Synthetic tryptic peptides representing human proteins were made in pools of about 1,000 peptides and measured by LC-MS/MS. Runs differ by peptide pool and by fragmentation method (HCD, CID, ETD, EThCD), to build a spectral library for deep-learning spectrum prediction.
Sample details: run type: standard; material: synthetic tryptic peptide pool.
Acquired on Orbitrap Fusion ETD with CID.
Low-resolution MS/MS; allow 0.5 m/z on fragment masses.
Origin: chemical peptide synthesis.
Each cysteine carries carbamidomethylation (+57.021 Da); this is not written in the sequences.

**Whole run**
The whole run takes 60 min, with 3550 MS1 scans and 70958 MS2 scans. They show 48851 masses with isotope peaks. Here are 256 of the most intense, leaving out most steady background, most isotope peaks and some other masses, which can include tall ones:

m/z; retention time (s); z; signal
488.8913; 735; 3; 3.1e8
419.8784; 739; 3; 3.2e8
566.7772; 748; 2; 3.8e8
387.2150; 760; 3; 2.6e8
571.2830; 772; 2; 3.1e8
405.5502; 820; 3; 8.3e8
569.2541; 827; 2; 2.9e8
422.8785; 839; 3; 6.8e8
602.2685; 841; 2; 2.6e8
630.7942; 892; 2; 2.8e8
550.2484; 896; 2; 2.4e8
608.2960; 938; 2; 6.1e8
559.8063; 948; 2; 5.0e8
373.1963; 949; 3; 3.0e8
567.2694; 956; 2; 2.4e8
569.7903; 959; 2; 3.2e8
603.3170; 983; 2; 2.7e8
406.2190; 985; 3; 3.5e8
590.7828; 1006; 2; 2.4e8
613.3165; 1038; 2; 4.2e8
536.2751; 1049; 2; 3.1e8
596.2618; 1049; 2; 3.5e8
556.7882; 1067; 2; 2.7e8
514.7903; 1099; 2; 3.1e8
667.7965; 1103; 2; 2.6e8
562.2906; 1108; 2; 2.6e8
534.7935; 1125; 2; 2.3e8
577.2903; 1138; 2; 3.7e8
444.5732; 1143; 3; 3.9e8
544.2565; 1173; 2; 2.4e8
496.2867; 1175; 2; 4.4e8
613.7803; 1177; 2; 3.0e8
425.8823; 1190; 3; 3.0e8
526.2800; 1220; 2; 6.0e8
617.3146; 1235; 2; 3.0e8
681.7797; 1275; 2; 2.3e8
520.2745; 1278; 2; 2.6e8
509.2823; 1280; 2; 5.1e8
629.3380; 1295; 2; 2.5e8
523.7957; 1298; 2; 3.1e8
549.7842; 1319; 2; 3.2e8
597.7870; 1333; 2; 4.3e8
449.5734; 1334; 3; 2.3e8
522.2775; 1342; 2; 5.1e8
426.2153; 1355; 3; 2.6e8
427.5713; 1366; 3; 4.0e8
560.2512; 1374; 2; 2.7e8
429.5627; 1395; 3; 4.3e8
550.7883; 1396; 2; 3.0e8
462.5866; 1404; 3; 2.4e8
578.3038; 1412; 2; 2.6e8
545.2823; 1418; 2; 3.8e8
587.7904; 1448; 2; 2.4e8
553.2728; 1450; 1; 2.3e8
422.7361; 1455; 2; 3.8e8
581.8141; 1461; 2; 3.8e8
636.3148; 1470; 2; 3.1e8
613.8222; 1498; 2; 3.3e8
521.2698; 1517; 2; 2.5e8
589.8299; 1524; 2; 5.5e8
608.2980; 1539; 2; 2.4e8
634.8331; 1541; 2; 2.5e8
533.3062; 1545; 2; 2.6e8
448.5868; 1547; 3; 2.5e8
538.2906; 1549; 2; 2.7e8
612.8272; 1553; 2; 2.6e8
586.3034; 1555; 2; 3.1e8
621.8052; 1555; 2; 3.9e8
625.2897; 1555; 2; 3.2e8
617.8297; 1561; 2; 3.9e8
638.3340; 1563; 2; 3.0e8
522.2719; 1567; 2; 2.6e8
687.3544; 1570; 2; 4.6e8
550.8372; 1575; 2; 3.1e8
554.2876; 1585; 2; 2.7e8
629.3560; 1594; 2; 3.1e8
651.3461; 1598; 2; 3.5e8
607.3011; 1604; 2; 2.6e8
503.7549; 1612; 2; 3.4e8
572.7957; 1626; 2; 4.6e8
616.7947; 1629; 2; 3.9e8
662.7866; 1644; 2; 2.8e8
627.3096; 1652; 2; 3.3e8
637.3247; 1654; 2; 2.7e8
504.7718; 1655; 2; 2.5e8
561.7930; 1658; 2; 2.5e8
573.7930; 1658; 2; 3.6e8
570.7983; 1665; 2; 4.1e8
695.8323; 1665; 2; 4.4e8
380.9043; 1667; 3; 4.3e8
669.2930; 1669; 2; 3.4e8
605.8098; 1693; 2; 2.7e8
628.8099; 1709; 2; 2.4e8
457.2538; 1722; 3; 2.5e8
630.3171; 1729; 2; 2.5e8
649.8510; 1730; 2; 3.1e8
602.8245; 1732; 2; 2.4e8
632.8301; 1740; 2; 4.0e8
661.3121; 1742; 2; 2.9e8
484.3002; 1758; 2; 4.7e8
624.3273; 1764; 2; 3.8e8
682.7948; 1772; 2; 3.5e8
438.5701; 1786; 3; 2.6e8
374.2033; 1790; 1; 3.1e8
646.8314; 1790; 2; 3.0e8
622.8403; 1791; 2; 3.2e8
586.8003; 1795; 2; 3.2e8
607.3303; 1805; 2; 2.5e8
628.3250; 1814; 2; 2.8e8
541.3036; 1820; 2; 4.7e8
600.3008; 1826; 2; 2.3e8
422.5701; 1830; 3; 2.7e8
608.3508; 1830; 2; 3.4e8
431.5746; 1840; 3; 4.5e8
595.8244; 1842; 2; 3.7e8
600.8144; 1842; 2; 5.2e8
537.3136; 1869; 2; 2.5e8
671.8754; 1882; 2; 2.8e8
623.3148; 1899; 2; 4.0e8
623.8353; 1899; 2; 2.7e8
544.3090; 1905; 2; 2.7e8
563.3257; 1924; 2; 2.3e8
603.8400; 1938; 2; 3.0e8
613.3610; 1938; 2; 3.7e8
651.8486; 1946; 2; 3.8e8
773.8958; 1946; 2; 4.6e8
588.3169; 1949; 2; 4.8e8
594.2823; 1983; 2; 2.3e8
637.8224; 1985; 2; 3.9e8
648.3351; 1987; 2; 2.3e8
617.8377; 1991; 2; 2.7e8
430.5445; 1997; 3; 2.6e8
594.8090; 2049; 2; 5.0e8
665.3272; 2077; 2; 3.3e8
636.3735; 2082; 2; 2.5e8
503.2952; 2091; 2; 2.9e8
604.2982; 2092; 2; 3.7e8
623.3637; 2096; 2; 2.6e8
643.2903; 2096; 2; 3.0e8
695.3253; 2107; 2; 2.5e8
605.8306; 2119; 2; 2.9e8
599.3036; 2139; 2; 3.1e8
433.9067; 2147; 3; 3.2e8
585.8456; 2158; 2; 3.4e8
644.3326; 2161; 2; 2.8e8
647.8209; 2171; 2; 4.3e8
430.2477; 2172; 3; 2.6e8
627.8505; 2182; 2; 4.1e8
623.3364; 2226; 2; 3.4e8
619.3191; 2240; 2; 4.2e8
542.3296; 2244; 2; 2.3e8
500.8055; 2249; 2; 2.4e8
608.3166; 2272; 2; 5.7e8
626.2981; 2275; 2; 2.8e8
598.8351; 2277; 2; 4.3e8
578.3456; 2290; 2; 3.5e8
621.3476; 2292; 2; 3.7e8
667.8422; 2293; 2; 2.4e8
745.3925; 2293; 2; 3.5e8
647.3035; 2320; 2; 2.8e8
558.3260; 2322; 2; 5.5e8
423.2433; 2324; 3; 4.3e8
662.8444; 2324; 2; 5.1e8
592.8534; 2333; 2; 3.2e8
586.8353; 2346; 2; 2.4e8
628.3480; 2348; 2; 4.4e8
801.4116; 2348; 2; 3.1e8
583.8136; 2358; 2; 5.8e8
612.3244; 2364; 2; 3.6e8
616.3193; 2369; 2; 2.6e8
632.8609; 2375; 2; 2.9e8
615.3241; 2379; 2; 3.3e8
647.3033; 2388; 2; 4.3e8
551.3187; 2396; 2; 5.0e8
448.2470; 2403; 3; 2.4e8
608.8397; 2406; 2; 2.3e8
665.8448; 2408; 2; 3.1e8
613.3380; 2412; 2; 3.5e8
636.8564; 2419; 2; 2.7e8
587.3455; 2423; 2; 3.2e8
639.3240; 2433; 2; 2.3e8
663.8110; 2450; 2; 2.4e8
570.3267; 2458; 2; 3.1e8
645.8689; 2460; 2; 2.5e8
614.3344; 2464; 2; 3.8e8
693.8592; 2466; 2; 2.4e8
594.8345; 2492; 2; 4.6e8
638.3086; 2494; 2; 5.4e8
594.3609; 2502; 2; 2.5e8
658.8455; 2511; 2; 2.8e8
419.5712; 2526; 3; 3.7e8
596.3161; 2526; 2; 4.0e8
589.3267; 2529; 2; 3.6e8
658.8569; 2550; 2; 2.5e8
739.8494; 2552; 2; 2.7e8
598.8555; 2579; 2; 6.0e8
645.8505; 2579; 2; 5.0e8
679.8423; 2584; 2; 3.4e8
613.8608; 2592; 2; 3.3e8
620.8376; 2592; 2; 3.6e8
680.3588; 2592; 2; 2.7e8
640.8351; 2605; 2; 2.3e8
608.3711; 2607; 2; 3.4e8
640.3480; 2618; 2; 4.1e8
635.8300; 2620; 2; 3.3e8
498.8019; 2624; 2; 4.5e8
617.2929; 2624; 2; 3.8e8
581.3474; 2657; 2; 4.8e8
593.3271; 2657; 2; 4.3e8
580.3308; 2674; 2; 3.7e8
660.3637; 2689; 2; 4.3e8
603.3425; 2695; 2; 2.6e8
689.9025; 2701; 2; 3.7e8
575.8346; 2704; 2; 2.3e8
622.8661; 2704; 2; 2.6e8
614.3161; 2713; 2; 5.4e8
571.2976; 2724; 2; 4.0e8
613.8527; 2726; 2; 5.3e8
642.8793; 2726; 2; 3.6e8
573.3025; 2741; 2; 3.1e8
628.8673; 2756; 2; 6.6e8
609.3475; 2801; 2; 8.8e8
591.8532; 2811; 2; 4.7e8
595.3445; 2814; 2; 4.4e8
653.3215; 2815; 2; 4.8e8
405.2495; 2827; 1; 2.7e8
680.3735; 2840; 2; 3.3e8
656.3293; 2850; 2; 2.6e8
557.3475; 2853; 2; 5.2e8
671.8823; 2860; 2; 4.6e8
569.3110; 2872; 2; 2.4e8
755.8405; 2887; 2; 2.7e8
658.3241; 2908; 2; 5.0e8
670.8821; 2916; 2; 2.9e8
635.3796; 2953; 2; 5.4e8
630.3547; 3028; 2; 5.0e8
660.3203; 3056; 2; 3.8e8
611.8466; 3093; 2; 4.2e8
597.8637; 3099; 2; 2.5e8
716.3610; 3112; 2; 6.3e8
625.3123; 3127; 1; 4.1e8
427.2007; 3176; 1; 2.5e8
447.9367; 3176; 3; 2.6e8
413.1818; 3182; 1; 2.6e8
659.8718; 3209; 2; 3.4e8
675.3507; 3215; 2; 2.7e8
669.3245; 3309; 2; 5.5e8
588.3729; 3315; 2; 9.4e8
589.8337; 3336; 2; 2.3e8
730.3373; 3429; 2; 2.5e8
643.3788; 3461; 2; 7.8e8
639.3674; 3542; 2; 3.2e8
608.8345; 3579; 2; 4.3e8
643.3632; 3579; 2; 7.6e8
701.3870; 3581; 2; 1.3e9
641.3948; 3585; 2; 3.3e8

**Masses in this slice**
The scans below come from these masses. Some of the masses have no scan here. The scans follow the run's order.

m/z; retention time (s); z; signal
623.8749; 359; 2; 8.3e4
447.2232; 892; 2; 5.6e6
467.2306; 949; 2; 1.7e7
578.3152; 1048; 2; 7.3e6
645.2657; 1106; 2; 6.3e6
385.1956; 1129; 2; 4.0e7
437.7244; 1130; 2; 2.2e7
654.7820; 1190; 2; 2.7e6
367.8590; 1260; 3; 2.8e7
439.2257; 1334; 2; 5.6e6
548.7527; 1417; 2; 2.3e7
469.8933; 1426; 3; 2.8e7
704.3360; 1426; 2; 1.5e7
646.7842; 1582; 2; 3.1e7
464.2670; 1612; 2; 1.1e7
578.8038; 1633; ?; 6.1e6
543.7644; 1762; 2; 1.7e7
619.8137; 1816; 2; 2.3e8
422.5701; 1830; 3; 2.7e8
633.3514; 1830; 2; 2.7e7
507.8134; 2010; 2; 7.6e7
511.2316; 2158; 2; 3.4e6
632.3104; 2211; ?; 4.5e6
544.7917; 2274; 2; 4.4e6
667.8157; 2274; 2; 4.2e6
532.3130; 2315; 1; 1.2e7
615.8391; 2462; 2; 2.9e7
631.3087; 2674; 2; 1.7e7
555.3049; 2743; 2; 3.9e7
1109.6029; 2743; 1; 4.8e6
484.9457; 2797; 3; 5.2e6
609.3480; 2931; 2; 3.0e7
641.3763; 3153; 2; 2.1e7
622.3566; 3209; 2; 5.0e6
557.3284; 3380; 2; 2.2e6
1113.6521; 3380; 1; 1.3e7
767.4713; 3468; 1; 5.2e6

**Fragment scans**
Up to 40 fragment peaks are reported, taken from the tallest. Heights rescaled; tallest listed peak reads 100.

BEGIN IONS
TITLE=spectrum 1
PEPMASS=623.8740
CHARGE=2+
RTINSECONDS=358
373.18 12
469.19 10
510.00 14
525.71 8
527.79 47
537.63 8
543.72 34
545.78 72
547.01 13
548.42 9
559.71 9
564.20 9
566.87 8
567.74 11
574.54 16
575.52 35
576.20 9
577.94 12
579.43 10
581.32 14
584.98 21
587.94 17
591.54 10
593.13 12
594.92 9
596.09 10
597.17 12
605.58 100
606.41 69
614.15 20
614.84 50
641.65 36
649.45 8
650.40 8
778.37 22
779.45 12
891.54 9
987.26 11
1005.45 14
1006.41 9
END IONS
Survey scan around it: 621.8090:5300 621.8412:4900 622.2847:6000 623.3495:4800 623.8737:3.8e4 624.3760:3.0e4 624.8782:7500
Top hit: GLANLEYLLLK
Reliability: 90%
Identified fragments:
y3	373.18
b5	469.19
prec-H2O^2+	614.84
y5	649.45
y6	778.37
y6 M+1	779.45
y7	891.54
b9	987.26
y8	1005.45
y8 M+1	1006.41

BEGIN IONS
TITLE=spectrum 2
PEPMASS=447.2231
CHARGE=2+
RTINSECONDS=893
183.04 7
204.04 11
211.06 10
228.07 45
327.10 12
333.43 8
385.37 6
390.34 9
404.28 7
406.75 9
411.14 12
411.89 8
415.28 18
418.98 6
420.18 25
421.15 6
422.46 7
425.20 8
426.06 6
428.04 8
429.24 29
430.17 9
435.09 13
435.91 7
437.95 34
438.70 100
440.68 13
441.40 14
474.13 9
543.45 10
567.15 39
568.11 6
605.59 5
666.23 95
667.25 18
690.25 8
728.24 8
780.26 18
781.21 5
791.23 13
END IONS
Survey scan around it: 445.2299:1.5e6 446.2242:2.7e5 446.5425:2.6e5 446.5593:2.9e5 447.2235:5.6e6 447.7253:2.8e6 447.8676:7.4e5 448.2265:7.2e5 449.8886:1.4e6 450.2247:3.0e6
Top hit: LNVM[Oxidation]SEGK
Reliability: 99%
Identified fragments:
y2	204.04
b2-NH3	211.06
b2	228.07
b3	327.10
y4	420.18
y4 M+1	421.15
prec-H2O^2+	437.95
b4	474.13
y5	567.15
y5 M+1	568.11
y6	666.23
y6 M+1	667.25
b6	690.25
y7	780.26
y7 M+1	781.21

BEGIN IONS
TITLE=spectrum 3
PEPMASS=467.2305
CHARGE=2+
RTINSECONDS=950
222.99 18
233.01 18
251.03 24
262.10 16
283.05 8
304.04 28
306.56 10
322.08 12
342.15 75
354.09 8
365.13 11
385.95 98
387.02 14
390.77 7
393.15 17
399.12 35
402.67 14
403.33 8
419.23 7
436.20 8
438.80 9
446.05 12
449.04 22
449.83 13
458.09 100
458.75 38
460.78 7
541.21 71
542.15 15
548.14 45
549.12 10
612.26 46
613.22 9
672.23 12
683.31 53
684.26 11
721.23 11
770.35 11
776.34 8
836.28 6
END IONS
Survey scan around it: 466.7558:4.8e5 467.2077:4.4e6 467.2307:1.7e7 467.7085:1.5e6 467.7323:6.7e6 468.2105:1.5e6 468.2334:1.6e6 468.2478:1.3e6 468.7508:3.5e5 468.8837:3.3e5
Top hit: YSAAAAHSR
Reliability: 99%
Identified fragments:
a2	222.99
b2-H2O	233.01
b2	251.03
y2	262.10
b3-H2O	304.04
y6^2+	306.56
b3	322.08
y7^2+	342.15
a4	365.13
y8^2+	385.95
b4	393.15
y3	399.12
a5	436.20
prec-H2O^2+	458.09
y5	541.21
y5 M+1	542.15
y6	612.26
y6 M+1	613.22
b7	672.23
y7	683.31
y7 M+1	684.26
y8	770.35

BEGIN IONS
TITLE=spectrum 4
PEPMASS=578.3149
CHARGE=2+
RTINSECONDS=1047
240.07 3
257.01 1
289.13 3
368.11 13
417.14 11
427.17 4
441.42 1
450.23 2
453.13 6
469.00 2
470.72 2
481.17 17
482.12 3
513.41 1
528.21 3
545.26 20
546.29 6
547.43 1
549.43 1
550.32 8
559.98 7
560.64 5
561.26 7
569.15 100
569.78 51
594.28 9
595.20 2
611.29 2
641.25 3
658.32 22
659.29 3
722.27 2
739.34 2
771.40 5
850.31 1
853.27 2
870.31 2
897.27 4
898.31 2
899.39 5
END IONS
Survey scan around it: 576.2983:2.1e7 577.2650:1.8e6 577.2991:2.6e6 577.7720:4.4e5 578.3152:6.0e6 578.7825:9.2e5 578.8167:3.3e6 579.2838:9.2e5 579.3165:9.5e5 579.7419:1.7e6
Top hit: QQQILQQNR
Reliability: 99%
Identified fragments:
b2-NH3	240.07
y2	289.13
b3-NH3	368.11
y3	417.14
y7^2+	450.23
b4-NH3	481.17
b4-NH3 M+1	482.12
y4-NH3	528.21
y4	545.26
y4 M+1	546.29
prec-H2O^2+	569.15
b5-NH3	594.28
b5-NH3 M+1	595.20
b5	611.29
y5-NH3	641.25
y5	658.32
y5 M+1	659.29
b6	739.34
y6	771.40
y7	899.39

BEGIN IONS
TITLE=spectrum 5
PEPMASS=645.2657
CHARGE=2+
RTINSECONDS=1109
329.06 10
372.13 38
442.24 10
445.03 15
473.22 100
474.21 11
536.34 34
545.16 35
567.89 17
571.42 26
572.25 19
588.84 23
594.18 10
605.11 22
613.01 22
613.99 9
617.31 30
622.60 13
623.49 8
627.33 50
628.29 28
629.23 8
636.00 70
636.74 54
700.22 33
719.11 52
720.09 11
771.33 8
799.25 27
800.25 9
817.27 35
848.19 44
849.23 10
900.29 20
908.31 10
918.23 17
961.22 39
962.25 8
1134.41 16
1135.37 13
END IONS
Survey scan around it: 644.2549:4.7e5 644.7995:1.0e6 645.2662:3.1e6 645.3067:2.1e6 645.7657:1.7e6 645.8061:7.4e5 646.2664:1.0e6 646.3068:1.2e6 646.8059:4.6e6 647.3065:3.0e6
Top hit: LSQLENCHCE
Reliability: 99%
Identified fragments:
b3	329.06
b4	442.24
y3	445.03
y8^2+	545.16
y9^2+	588.84
y4	605.11
prec-H2O^2+	636.00
y5	719.11
y5 M+1	720.09
y6	848.19
y6 M+1	849.23
y7	961.22
y7 M+1	962.25

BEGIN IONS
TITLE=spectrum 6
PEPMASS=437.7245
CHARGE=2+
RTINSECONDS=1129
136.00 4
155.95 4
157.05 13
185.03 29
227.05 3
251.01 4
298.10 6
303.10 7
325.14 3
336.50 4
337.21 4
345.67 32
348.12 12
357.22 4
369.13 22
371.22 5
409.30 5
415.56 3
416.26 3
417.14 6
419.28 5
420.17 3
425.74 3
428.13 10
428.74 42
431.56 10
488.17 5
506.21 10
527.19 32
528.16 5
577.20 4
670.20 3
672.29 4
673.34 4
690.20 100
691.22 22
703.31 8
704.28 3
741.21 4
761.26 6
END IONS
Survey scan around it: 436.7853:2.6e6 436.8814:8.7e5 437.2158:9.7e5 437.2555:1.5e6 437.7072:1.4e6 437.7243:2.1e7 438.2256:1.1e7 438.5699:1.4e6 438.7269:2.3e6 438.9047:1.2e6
Top hit: LAYSAAAAH
Reliability: 99%
Identified fragments:
Y immonium	136.00
y1	155.95
a2	157.05
b2	185.03
y2	227.05
y3	298.10
y7^2+	345.67
b3	348.12
y4	369.13
b4-H2O	417.14
prec-H2O^2+	428.74
b5-H2O	488.17
b5	506.21
y6	527.19
y6 M+1	528.16
b6	577.20
y7-H2O	672.29
y7	690.20
y7 M+1	691.22
y8	761.26

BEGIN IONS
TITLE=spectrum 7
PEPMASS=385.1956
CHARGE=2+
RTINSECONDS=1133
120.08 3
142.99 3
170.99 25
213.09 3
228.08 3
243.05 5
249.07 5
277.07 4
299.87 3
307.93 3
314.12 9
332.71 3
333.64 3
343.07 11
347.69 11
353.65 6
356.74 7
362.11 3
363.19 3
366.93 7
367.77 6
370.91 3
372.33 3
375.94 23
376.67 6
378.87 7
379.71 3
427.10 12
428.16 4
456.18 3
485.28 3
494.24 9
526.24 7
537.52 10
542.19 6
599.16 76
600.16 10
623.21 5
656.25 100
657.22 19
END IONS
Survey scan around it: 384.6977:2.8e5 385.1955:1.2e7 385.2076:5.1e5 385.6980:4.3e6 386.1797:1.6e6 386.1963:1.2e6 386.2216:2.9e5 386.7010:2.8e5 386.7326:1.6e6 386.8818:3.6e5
Top hit: IGGDLTHG
Reliability: 99%
Identified fragments:
a2	142.99
b2	170.99
y2	213.09
b3	228.08
y3	314.12
b4	343.07
b7^2+	347.69
prec-H2O^2+	375.94
y4	427.10
b5	456.18
y5	542.19
y6	599.16
y6 M+1	600.16
y7	656.25
y7 M+1	657.22

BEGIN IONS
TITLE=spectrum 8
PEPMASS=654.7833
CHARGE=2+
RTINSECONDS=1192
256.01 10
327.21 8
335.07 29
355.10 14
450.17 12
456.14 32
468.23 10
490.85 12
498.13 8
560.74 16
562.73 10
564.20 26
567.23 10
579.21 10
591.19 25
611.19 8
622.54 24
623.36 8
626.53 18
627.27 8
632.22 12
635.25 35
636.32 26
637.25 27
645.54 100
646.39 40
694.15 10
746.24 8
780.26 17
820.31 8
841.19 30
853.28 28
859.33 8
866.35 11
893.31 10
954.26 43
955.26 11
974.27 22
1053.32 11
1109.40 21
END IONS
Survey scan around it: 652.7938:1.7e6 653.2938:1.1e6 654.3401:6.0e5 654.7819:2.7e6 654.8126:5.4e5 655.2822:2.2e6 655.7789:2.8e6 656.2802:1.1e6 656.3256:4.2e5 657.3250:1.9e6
Top hit: SPAVIM[Oxidation]DEDCR
Reliability: 99%
Identified fragments:
b3	256.01
a4	327.21
y2	335.07
b4	355.10
y3 or b5-H2O	450.17
b5	468.23
y9^2+	562.73
y4	579.21
y10^2+	611.19
prec-H2O^2+	645.54
y5	694.15
y6	841.19
b8	859.33
y7	954.26
y7 M+1	955.26
b9	974.27
y8	1053.32

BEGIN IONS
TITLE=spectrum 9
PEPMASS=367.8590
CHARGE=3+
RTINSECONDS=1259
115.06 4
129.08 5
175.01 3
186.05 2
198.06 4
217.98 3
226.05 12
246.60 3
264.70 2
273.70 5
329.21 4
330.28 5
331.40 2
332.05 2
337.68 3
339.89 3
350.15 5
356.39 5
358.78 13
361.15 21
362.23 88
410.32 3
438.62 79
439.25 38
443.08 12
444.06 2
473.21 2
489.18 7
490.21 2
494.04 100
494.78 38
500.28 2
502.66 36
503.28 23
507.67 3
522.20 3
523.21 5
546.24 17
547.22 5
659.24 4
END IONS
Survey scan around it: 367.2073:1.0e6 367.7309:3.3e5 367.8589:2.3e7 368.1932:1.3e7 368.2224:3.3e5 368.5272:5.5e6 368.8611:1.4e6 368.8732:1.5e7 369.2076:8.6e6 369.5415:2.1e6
Top hit: PQGCLGKWR
Reliability: 99%
Identified fragments:
y1	175.01
a2	198.06
b2	226.05
y5^2+	330.28
y2	361.15
y6^2+	410.32
y7^2+	438.62
b4	443.08
b4 M+1	444.06
y3	489.18
y3 M+1	490.21
y8^2+	502.66
y4	546.24
y4 M+1	547.22
y5	659.24

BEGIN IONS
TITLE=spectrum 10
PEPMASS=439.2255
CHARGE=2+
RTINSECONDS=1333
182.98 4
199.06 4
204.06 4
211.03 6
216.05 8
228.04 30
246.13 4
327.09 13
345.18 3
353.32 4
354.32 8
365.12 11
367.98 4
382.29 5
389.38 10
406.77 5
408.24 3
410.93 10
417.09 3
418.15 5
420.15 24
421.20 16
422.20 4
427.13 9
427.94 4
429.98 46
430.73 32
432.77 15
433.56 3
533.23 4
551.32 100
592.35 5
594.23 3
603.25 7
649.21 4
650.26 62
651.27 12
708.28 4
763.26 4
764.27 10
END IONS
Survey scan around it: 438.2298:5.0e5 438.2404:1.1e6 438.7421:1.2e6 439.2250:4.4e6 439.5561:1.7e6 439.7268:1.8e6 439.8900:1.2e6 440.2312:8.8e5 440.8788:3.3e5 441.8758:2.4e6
Compared with scan 2, the neutral mass is about 16.00 Da lighter. Shared peaks include scan 2's b2, b3, y2 and y4. Moved by the same mass: scan 2's y5 to 551.32, y6 to 650.26, y7 to 764.27.
Top hit: LNVMSEGK
Reliability: 98%
Identified fragments:
y2	204.06
b2-NH3	211.03
b2	228.04
b3	327.09
y4	420.15
prec-H2O^2+	429.98
y5-H2O	533.23
y5	551.32
y6	650.26
y6 M+1	651.27
y7	764.27

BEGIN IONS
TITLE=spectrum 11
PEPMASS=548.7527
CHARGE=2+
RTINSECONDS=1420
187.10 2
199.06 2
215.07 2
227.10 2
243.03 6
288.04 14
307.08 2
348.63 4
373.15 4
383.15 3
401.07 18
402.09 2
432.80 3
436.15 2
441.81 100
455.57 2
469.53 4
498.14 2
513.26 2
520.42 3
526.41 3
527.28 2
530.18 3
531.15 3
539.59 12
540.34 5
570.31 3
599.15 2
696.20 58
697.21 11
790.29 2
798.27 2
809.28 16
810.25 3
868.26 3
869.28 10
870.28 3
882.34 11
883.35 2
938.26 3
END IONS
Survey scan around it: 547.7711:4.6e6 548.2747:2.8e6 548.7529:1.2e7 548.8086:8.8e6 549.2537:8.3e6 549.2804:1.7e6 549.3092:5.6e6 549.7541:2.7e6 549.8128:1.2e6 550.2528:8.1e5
Top hit: TGEIPYECK
Reliability: 50%
Close rivals: TGELPYECK, probability 50%
The I/L forms fit the peaks equally well.
Identified fragments for the first candidate:
b3	288.04
y2	307.08
y5^2+	348.63
a4	373.15
b4-H2O	383.15
b4	401.07
b4 M+1	402.09
y3	436.15
b5	498.14
prec-H2O^2+	539.59
y4	599.15
y5	696.20
y5 M+1	697.21
b7	790.29
y6	809.28
y6 M+1	810.25
y7	938.26

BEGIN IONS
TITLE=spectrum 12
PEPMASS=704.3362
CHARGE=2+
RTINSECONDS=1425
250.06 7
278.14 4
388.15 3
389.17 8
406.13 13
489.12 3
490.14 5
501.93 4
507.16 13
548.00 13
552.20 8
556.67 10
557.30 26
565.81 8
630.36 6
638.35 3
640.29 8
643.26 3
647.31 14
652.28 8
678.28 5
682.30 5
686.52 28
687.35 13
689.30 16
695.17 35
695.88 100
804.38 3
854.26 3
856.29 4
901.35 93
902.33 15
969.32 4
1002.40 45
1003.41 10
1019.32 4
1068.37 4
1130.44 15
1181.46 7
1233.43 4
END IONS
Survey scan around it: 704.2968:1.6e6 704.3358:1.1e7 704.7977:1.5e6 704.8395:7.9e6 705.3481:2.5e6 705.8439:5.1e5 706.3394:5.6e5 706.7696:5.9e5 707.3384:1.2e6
Top hit: NYQTPDHYTLR
Reliability: 99%
Identified fragments:
a2	250.06
b2	278.14
b3-H2O	388.15
y3	389.17
b3	406.13
b4-H2O	489.12
b4-NH3	490.14
b4	507.16
y4	552.20
y9-H2O^2+	556.67
y9^2+	565.81
y10-H2O^2+	638.35
y10^2+	647.31
y5	689.30
prec-H2O^2+	695.17
y6	804.38
b7	856.29
y7	901.35
y7 M+1	902.33
y8	1002.40
y8 M+1	1003.41
b8	1019.32
y9	1130.44
b10	1233.43

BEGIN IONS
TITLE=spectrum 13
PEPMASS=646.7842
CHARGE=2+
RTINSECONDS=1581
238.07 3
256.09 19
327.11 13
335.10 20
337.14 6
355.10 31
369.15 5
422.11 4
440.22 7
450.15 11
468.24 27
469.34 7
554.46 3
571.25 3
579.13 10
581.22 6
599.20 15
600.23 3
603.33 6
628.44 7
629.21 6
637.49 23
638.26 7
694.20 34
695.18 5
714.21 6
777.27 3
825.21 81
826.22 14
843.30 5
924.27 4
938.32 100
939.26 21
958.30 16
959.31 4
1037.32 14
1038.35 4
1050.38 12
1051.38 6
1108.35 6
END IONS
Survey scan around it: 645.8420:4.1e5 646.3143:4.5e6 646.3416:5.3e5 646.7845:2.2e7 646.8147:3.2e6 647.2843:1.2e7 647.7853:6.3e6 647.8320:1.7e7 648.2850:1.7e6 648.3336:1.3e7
Against scan 8, the neutral mass is about 16.00 Da lighter. Shared peaks include scan 8's b3, b4, b5, y2, y4 and y5. Moved by the same mass: that scan's b8 to 843.30, b9 to 958.30, y6 to 825.21, y7 to 938.32, y8 to 1037.32.
Top hit: SPAVIMDEDCR
Reliability: 99%
Identified fragments:
b3-H2O	238.07
b3	256.09
a4	327.11
y2	335.10
b4-H2O	337.14
b4	355.10
a5	440.22
y3 or b5-H2O	450.15
b5	468.24
b5 M+1	469.34
a6	571.25
y4	579.13
b6-H2O	581.22
b6	599.20
b6 M+1	600.23
y10^2+	603.33
prec-H2O^2+	637.49
y5	694.20
y5 M+1	695.18
b7	714.21
y6	825.21
y6 M+1	826.22
b8	843.30
y7	938.32
y7 M+1	939.26
b9	958.30
b9 M+1	959.31
y8	1037.32
y8 M+1	1038.35
y9	1108.35

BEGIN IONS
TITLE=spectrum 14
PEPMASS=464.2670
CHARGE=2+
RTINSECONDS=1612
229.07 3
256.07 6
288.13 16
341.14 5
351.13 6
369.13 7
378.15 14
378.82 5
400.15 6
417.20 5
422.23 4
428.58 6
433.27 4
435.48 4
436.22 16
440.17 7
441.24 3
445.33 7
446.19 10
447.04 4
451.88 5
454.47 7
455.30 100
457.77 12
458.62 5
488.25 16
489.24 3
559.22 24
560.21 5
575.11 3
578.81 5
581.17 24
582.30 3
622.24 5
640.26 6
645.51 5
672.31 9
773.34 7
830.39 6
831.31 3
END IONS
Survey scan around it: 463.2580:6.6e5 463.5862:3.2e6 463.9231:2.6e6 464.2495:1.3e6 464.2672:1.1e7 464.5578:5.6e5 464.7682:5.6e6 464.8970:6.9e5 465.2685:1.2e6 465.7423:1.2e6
Top hit: PGTLAAEIR
Reliability: 99%
Identified fragments:
b3	256.07
y2	288.13
a4	341.14
b4-H2O	351.13
b4	369.13
y7-H2O^2+	378.15
y3-NH3	400.15
y3	417.20
b5-H2O	422.23
b5	440.17
b5 M+1	441.24
prec-H2O^2+	455.30
y4	488.25
y4 M+1	489.24
y5	559.22
y5 M+1	560.21
b7-H2O	622.24
b7	640.26
y6	672.31
y7	773.34
y8	830.39
y8 M+1	831.31

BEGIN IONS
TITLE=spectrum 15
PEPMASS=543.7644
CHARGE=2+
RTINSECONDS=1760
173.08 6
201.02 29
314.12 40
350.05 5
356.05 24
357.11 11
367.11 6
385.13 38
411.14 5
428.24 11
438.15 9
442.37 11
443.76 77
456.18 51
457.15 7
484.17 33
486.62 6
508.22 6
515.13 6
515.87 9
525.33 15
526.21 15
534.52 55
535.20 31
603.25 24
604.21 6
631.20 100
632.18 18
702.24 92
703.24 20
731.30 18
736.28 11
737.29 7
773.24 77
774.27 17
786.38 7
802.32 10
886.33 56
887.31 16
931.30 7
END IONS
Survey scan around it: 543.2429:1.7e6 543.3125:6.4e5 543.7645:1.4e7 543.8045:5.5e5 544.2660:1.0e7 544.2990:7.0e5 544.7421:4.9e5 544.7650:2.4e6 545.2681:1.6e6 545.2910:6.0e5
Top hit: AELAAFQAEH
Reliability: 99%
Identified fragments:
a2	173.08
b2	201.02
b3	314.12
y3	356.05
b4-H2O	367.11
b4	385.13
b5-H2O	438.15
y8^2+	443.76
b5	456.18
b5 M+1	457.15
y4	484.17
y9^2+	508.22
prec-H2O^2+	534.52
b6	603.25
b6 M+1	604.21
y5	631.20
y5 M+1	632.18
y6	702.24
y6 M+1	703.24
b7	731.30
y7	773.24
y7 M+1	774.27
b8	802.32
y8	886.33
y8 M+1	887.31
b9	931.30

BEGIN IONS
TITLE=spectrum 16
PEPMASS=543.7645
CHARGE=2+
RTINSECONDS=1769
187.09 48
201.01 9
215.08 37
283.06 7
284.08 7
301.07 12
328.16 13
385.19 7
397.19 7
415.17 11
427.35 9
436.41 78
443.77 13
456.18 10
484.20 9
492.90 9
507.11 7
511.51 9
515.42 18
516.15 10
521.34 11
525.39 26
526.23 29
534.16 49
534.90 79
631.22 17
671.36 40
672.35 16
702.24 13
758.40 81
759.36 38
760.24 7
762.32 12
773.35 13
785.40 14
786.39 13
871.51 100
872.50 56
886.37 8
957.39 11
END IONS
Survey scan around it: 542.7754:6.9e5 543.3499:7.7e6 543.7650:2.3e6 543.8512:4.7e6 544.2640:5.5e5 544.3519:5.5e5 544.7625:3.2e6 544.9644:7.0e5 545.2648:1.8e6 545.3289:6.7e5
Same precursor as scan 15 and at about the same time. The peaks in common include that scan's b4, b5, y4, y5, y6, y7, y8 and y8^2+.
Top hit: AELAAFQAEH
Reliability: 85%
Identified fragments:
b2	201.01
b4	385.19
y8^2+	443.77
b5	456.18
y4	484.20
prec-H2O^2+	534.90
y5	631.22
y6	702.24
y7	773.35
b8-NH3	785.40
y8	886.37

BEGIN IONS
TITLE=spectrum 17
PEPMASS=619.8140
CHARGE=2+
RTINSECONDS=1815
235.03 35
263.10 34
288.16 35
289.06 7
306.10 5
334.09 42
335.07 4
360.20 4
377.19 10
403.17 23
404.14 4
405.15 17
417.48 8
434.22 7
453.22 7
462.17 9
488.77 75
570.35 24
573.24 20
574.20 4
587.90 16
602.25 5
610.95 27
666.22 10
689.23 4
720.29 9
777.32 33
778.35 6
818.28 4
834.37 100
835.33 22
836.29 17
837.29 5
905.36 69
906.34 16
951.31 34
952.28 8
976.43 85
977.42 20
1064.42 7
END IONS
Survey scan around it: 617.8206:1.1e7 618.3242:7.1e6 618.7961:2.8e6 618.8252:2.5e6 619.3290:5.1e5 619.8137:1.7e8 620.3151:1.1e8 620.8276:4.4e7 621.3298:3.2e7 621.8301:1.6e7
Top hit: VYAAGGM[Oxidation]GLDLR
Reliability: 99%
Identified fragments:
a2	235.03
b2	263.10
y2	288.16
a3	306.10
b3	334.09
a4	377.19
y3	403.17
y3 M+1	404.14
b4	405.15
a5	434.22
y9^2+	453.22
b5	462.17
y10^2+	488.77
y11^2+	570.35
y5	573.24
y5 M+1	574.20
prec-H2O^2+	610.95
b7	666.22
y6	720.29
y7	777.32
y7 M+1	778.35
b9-H2O	818.28
y8	834.37
y8 M+1	835.33
y9	905.36
y9 M+1	906.34
b10	951.31
b10 M+1	952.28
y10	976.43
y10 M+1	977.42
b11	1064.42

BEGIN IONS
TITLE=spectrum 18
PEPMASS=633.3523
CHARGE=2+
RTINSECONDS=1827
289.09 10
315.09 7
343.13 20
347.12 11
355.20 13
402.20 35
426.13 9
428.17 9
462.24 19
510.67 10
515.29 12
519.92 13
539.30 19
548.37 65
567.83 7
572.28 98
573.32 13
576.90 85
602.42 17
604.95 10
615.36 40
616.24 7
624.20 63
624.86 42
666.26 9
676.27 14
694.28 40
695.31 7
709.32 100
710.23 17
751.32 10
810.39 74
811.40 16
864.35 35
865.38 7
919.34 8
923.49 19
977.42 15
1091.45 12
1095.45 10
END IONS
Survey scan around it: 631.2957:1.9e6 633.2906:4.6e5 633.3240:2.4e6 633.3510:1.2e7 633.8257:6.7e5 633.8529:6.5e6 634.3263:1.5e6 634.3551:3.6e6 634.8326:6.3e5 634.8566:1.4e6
Against scan 7, the neutral mass is about 496.31 Da heavier. Recurring here: that scan's b4. Shifted by that mass: that scan's y2 to 709.32 (y6 here), y3 to 810.39 (y7 here), y4 to 923.49 (y8 here), y6 to 1095.45 (y10 here).
Top hit: IGGDLTHGIINR
Reliability: 99%
Identified fragments:
y2	289.09
a4	315.09
b4	343.13
y6^2+	355.20
y3	402.20
a5	428.17
y8^2+	462.24
y9-H2O^2+	510.67
y4	515.29
y9^2+	519.92
b6-H2O or y10-H2O^2+	539.30
y10^2+	548.37
y11-H2O^2+	567.83
y5	572.28
y5 M+1	573.32
y11^2+	576.90
prec-H2O^2+	624.20
a7	666.26
b7-H2O	676.27
b7	694.28
b7 M+1	695.31
y6	709.32
y6 M+1	710.23
b8	751.32
y7	810.39
y7 M+1	811.40
b9	864.35
b9 M+1	865.38
y8	923.49
b10	977.42
b11	1091.45
y10	1095.45

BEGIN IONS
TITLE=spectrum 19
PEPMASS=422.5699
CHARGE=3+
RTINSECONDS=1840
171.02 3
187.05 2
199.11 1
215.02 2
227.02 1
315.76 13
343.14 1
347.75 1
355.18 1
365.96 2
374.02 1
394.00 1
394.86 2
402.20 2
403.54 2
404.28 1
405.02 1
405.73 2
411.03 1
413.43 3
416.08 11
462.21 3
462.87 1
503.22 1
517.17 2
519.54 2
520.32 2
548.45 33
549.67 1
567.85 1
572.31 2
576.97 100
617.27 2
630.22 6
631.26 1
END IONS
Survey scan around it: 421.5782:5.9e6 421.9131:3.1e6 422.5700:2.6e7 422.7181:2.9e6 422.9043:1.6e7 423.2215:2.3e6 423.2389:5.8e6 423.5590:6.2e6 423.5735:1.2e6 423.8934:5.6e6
The same neutral mass as scan 18, in a different charge state and at about the same time. Shared peaks include scan 18's y8^2+, y10^2+ and y11^2+.
Top hit: IGGDLTHGIINR
Reliability: 99%
Identified fragments:
b2	171.02
y8^2+	462.21
y10^2+	548.45
y11^2+	576.97

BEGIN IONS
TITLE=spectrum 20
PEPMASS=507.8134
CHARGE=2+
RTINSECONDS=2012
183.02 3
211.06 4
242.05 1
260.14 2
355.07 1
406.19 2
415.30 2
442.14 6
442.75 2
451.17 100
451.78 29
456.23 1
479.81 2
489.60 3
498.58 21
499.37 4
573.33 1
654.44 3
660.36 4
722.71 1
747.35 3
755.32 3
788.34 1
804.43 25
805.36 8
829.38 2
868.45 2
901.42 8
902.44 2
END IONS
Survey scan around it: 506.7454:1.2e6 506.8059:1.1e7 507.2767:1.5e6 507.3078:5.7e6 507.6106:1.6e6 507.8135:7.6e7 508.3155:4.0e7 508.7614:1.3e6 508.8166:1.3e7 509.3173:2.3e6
Top hit: LPGSSTLVLK
Reliability: 99%
Identified fragments:
a2	183.02
b2	211.06
y2	260.14
b4	355.07
b5	442.14
y9^2+	451.17
prec-H2O^2+	498.58
y6	660.36
y7	747.35
b8	755.32
y8	804.43
y8 M+1	805.36
b9	868.45
y9	901.42
y9 M+1	902.44

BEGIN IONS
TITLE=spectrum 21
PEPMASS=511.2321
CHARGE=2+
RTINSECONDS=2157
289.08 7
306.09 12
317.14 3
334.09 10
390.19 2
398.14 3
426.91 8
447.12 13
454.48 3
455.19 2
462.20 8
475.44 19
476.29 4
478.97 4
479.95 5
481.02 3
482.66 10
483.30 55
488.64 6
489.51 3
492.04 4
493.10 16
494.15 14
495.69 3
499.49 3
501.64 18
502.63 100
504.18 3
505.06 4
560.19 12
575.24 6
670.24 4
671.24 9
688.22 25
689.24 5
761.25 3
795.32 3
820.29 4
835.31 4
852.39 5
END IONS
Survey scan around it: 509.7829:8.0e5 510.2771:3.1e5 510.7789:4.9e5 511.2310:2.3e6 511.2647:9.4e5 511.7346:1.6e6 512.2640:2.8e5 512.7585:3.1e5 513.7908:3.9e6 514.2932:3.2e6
Top hit: WFQLGHSM[Oxidation]
Reliability: 98%
Identified fragments:
a2	306.09
b2	334.09
y3	390.19
y4	447.12
b3	462.20
prec-H2O^2+	502.63
y5	560.19
b4	575.24
y6-H2O	670.24
y6-NH3	671.24
y6	688.22
y6 M+1	689.24
y7	835.31

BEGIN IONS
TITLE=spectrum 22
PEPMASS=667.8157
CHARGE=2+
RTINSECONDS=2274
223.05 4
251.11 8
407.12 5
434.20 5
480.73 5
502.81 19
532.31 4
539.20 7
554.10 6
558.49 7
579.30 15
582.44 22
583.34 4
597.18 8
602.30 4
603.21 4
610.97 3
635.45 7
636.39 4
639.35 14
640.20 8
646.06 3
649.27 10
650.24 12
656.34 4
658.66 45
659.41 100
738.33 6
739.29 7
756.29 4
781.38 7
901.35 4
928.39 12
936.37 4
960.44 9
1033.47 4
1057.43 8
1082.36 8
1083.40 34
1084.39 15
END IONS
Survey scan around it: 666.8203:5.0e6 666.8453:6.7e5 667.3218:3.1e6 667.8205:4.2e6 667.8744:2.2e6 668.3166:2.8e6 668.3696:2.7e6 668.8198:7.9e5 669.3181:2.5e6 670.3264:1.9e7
Top hit: NYEFLAYEASK
Reliability: 99%
Identified fragments:
b3	407.12
y4	434.20
b4	554.10
y5-H2O	579.30
y5	597.18
b5-H2O	649.27
b5-NH3 or y6-H2O	650.24
prec-H2O^2+	658.66
b6	738.33
y7	781.38
b7	901.35
y8	928.39
y9	1057.43
b9-H2O	1083.40

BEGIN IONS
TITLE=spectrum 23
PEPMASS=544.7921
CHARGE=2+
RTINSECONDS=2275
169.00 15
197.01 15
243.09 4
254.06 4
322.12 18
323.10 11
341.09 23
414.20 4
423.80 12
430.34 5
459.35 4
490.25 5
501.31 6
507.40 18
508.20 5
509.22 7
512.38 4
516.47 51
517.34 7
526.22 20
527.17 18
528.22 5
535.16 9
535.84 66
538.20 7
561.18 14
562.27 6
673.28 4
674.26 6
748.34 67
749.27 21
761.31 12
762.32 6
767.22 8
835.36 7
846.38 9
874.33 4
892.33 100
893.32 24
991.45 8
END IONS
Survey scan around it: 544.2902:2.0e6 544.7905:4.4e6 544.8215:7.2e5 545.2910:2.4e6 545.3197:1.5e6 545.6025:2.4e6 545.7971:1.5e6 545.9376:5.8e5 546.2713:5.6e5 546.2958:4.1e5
Top hit: PVGSPLSEFR
Reliability: 99%
Identified fragments:
a2	169.00
b2	197.01
b3	254.06
y2	322.12
b4	341.09
prec-H2O^2+	535.84
y4	538.20
y6	748.34
b8	767.22
y7	835.36
y8-H2O	874.33
y8	892.33
y8 M+1	893.32
y9	991.45

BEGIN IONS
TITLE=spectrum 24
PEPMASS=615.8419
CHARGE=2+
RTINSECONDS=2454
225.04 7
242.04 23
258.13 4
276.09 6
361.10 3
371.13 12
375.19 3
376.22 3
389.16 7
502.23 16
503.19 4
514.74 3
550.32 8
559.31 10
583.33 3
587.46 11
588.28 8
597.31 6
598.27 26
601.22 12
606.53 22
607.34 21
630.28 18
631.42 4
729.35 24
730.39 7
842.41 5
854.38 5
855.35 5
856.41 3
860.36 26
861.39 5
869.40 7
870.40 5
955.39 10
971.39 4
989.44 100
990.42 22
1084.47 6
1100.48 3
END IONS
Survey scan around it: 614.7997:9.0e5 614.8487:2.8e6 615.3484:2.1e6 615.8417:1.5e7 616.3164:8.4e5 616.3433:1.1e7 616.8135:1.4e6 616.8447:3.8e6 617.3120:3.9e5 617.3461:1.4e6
Top hit: LQEMVQLLEK
Reliability: 99%
Identified fragments:
b2-NH3	225.04
b2	242.04
y2-H2O	258.13
y2	276.09
b3	371.13
y3	389.16
y4 or b4	502.23
y9-H2O^2+	550.32
y9^2+	559.31
b5-H2O	583.33
b5	601.22
prec-H2O^2+	606.53
y5	630.28
y5 M+1	631.42
y6	729.35
y6 M+1	730.39
y7	860.36
y7 M+1	861.39
b8	955.39
y8-H2O	971.39
y8	989.44
y8 M+1	990.42
b9	1084.47
y9-NH3	1100.48

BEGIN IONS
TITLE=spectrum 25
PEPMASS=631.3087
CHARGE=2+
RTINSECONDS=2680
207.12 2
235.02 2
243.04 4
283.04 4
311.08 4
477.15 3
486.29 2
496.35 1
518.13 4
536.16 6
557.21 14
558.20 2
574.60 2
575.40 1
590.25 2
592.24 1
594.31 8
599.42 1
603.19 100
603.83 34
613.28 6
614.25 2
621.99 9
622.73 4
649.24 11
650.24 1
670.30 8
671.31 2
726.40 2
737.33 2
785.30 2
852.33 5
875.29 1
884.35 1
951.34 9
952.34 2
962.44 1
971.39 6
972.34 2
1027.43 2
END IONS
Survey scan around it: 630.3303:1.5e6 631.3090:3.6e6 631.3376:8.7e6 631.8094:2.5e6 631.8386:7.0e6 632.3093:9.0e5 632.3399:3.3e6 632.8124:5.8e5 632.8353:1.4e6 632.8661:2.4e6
Top hit: FYVDFLSQDK
Reliability: 90%
Identified fragments:
a2	283.04
b2	311.08
y4	477.15
y5	590.25
prec-H2O^2+	621.99
b6	785.30
y7	852.33
y8	951.34
y8 M+1	952.34

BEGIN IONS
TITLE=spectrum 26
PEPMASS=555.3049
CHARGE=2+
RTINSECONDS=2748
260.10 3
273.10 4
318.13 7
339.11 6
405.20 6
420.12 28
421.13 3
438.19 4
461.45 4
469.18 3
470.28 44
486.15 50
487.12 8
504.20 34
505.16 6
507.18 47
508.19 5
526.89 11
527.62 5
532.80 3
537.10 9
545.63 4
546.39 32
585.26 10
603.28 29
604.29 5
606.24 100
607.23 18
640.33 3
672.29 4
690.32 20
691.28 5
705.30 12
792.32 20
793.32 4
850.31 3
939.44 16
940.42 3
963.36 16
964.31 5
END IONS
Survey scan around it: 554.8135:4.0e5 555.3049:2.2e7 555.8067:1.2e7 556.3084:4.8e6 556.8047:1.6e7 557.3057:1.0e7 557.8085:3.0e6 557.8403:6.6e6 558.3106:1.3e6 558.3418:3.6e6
Top hit: GIFSVVSCLK
Reliability: 99%
Identified fragments:
y2	260.10
b3	318.13
b4	405.20
y3	420.12
y3 M+1	421.13
y8^2+	470.28
b5-H2O	486.15
b5-H2O M+1	487.12
b5	504.20
b5 M+1	505.16
y4	507.18
y4 M+1	508.19
y9^2+	526.89
prec-H2O^2+	546.39
b6-H2O	585.26
b6	603.28
b6 M+1	604.29
y5	606.24
y5 M+1	607.23
b7-H2O	672.29
b7	690.32
b7 M+1	691.28
y6	705.30
y7	792.32
y7 M+1	793.32
b8	850.31
y8	939.44
y8 M+1	940.42
b9	963.36
b9 M+1	964.31

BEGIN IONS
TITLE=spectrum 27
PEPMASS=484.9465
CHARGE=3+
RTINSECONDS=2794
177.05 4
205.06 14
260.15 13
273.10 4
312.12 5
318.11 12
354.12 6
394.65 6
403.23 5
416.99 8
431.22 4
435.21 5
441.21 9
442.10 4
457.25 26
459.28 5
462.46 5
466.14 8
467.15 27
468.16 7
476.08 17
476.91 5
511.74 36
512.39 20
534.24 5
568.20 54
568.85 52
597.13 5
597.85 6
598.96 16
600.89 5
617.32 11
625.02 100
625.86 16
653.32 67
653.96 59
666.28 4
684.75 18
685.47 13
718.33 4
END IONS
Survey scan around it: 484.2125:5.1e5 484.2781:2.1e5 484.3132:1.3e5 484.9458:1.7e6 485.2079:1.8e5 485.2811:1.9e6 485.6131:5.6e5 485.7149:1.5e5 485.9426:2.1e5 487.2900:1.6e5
Top hit: unassigned

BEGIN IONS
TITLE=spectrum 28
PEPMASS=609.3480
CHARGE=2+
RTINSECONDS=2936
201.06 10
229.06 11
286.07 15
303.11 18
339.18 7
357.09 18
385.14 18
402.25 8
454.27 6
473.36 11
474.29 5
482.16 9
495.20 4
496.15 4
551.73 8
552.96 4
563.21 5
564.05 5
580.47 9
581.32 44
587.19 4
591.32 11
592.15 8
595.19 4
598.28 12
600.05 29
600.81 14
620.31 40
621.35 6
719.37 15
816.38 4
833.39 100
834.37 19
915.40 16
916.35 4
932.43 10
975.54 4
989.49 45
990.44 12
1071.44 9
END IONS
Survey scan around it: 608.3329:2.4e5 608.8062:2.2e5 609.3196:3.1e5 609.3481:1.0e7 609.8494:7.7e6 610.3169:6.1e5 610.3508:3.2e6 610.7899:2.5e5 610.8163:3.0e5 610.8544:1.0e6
Top hit: DLGVNVFAVGVK
Reliability: 99%
Identified fragments:
a2	201.06
b2	229.06
b3	286.07
y3	303.11
a4	357.09
b4	385.14
y4	402.25
y5	473.36
y5 M+1	474.29
b5-NH3	482.16
y10^2+	495.20
y11^2+	551.73
b6-NH3	581.32
b6	598.28
prec-H2O^2+	600.05
y6	620.31
y6 M+1	621.35
y7	719.37
y8	833.39
y8 M+1	834.37
b9	915.40
b9 M+1	916.35
y9	932.43
y10	989.49
y10 M+1	990.44
b11	1071.44

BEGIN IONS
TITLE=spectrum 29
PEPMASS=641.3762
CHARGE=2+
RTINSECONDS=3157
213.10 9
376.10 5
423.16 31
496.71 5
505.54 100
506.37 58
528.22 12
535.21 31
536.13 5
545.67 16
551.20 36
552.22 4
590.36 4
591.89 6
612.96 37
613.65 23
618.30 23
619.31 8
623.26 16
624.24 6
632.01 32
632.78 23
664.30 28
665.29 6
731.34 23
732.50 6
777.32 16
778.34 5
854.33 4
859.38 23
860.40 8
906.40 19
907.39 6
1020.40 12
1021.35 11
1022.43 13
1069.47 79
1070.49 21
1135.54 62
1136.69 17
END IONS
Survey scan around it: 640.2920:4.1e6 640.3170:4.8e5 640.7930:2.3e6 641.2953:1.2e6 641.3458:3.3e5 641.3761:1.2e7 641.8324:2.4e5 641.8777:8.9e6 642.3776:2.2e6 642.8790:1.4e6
Top hit: VLYELLQYIK
Reliability: 99%
Identified fragments:
b2	213.10
b3	376.10
y3	423.16
y8^2+	535.21
y4	551.20
y4 M+1	552.22
a5	590.36
y9^2+	591.89
b5	618.30
b5 M+1	619.31
prec-H2O^2+	632.01
y5	664.30
y5 M+1	665.29
b6	731.34
b6 M+1	732.50
y6	777.32
y6 M+1	778.34
b7	859.38
b7 M+1	860.40
y7	906.40
y7 M+1	907.39
b8	1022.43
y8	1069.47
y8 M+1	1070.49
b9	1135.54
b9 M+1	1136.69

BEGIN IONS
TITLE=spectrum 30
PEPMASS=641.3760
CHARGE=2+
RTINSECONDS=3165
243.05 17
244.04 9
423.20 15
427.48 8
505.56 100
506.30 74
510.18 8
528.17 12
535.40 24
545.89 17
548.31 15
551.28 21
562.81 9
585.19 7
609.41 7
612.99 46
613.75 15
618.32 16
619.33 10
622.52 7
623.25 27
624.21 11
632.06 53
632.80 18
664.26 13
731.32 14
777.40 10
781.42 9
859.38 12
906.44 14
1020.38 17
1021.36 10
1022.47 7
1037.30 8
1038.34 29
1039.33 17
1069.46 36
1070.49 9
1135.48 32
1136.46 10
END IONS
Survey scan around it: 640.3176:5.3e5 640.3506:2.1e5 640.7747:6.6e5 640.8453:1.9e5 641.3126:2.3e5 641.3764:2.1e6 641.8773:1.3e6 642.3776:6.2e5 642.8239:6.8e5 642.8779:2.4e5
The same precursor as scan 29 and at about the same time. Shared peaks include that scan's b9, y3, y4, y5, y6, y7, y8 and y8^2+.
Top hit: VLYELLQYIK
Reliability: 99%
Identified fragments:
y2-NH3	243.05
y3	423.20
y8^2+	535.40
y4	551.28
b5	618.32
prec-H2O^2+	632.06
y5	664.26
b6	731.32
y6	777.40
b7	859.38
y7	906.44
b8	1022.47
y8	1069.46
y8 M+1	1070.49
b9	1135.48
b9 M+1	1136.46

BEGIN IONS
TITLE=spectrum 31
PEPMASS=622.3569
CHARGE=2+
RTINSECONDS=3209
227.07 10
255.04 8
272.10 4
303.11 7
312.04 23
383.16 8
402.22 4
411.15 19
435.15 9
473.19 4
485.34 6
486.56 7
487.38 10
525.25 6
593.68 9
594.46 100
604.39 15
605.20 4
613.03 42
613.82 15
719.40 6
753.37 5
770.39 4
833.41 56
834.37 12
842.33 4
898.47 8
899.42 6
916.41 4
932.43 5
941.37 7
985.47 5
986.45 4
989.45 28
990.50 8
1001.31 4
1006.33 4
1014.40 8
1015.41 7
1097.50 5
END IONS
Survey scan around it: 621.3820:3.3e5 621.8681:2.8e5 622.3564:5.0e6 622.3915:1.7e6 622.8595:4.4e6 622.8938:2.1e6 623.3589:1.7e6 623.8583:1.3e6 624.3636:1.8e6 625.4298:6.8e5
Compared with scan 28, this peptide measures about 26.02 Da heavier. Shared peaks include scan 28's y3, y4, y5, y7, y8, y9 and y10. Shifted by that mass: scan 28's b2 to 255.04, b3 to 312.04, b4 to 411.15, b9 to 941.37, b11 to 1097.50.
Top hit: [Delta:H(2)C(2)]-DLGVNVFAVGVK
Reliability: 85%
Identified fragments:
a2	227.07
b2	255.04
y3	303.11
b3	312.04
a4	383.16
y4	402.22
b4	411.15
y5	473.19
b5	525.25
prec-H2O^2+	613.03
y7	719.40
b7-H2O	753.37
y8	833.41
y8 M+1	834.37
b8	842.33
y9	932.43
b9	941.37
y10	989.45
y10 M+1	990.50
b11	1097.50

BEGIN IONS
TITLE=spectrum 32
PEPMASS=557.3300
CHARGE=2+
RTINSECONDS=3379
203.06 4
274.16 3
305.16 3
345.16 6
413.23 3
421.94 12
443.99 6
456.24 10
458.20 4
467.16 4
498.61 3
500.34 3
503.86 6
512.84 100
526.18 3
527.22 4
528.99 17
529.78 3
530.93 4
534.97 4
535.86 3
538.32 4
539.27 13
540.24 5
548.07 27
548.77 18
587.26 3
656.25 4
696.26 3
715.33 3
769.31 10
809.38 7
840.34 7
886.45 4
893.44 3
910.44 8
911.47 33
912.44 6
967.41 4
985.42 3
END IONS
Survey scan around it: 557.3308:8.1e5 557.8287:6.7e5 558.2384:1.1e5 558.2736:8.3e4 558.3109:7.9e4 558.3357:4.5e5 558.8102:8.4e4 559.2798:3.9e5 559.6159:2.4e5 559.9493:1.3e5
Top hit: ALTIQEIAALA
Reliability: 99%
Identified fragments:
y2	203.06
y3	274.16
y4	345.16
y5	458.20
b5	527.22
prec-H2O^2+	548.07
y6	587.26
b6	656.25
y7	715.33
b7	769.31
b8	840.34
b9-H2O	893.44
b9	911.47

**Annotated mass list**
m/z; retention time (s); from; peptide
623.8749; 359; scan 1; GLANLEYLLLK
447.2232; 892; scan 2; LNVM[Oxidation]SEGK
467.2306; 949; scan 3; YSAAAAHSR
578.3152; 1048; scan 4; QQQILQQNR
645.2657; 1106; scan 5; LSQLENCHCE
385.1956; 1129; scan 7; IGGDLTHG
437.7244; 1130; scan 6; LAYSAAAAH
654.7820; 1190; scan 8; SPAVIM[Oxidation]DEDCR
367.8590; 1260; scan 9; PQGCLGKWR
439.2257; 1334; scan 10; LNVMSEGK
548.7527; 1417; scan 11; TGEIPYECK (I or L uncertain)
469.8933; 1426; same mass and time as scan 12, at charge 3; NYQTPDHYTLR
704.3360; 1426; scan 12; NYQTPDHYTLR
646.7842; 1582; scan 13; SPAVIMDEDCR
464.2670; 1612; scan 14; PGTLAAEIR
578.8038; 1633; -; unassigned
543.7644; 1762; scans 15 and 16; AELAAFQAEH
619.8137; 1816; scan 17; VYAAGGM[Oxidation]GLDLR
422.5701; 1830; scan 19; IGGDLTHGIINR
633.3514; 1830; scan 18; IGGDLTHGIINR
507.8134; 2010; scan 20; LPGSSTLVLK
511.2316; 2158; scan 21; WFQLGHSM[Oxidation]
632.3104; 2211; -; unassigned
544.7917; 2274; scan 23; PVGSPLSEFR
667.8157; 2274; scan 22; NYEFLAYEASK
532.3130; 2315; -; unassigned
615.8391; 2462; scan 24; LQEMVQLLEK
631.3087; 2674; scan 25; FYVDFLSQDK
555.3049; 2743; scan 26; GIFSVVSCLK
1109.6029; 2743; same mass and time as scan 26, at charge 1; GIFSVVSCLK
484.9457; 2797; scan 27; unassigned
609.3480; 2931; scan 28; DLGVNVFAVGVK
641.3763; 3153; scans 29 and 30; VLYELLQYIK
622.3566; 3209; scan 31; [Delta:H(2)C(2)]-DLGVNVFAVGVK
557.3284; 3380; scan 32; ALTIQEIAALA
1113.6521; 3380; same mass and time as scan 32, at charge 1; ALTIQEIAALA
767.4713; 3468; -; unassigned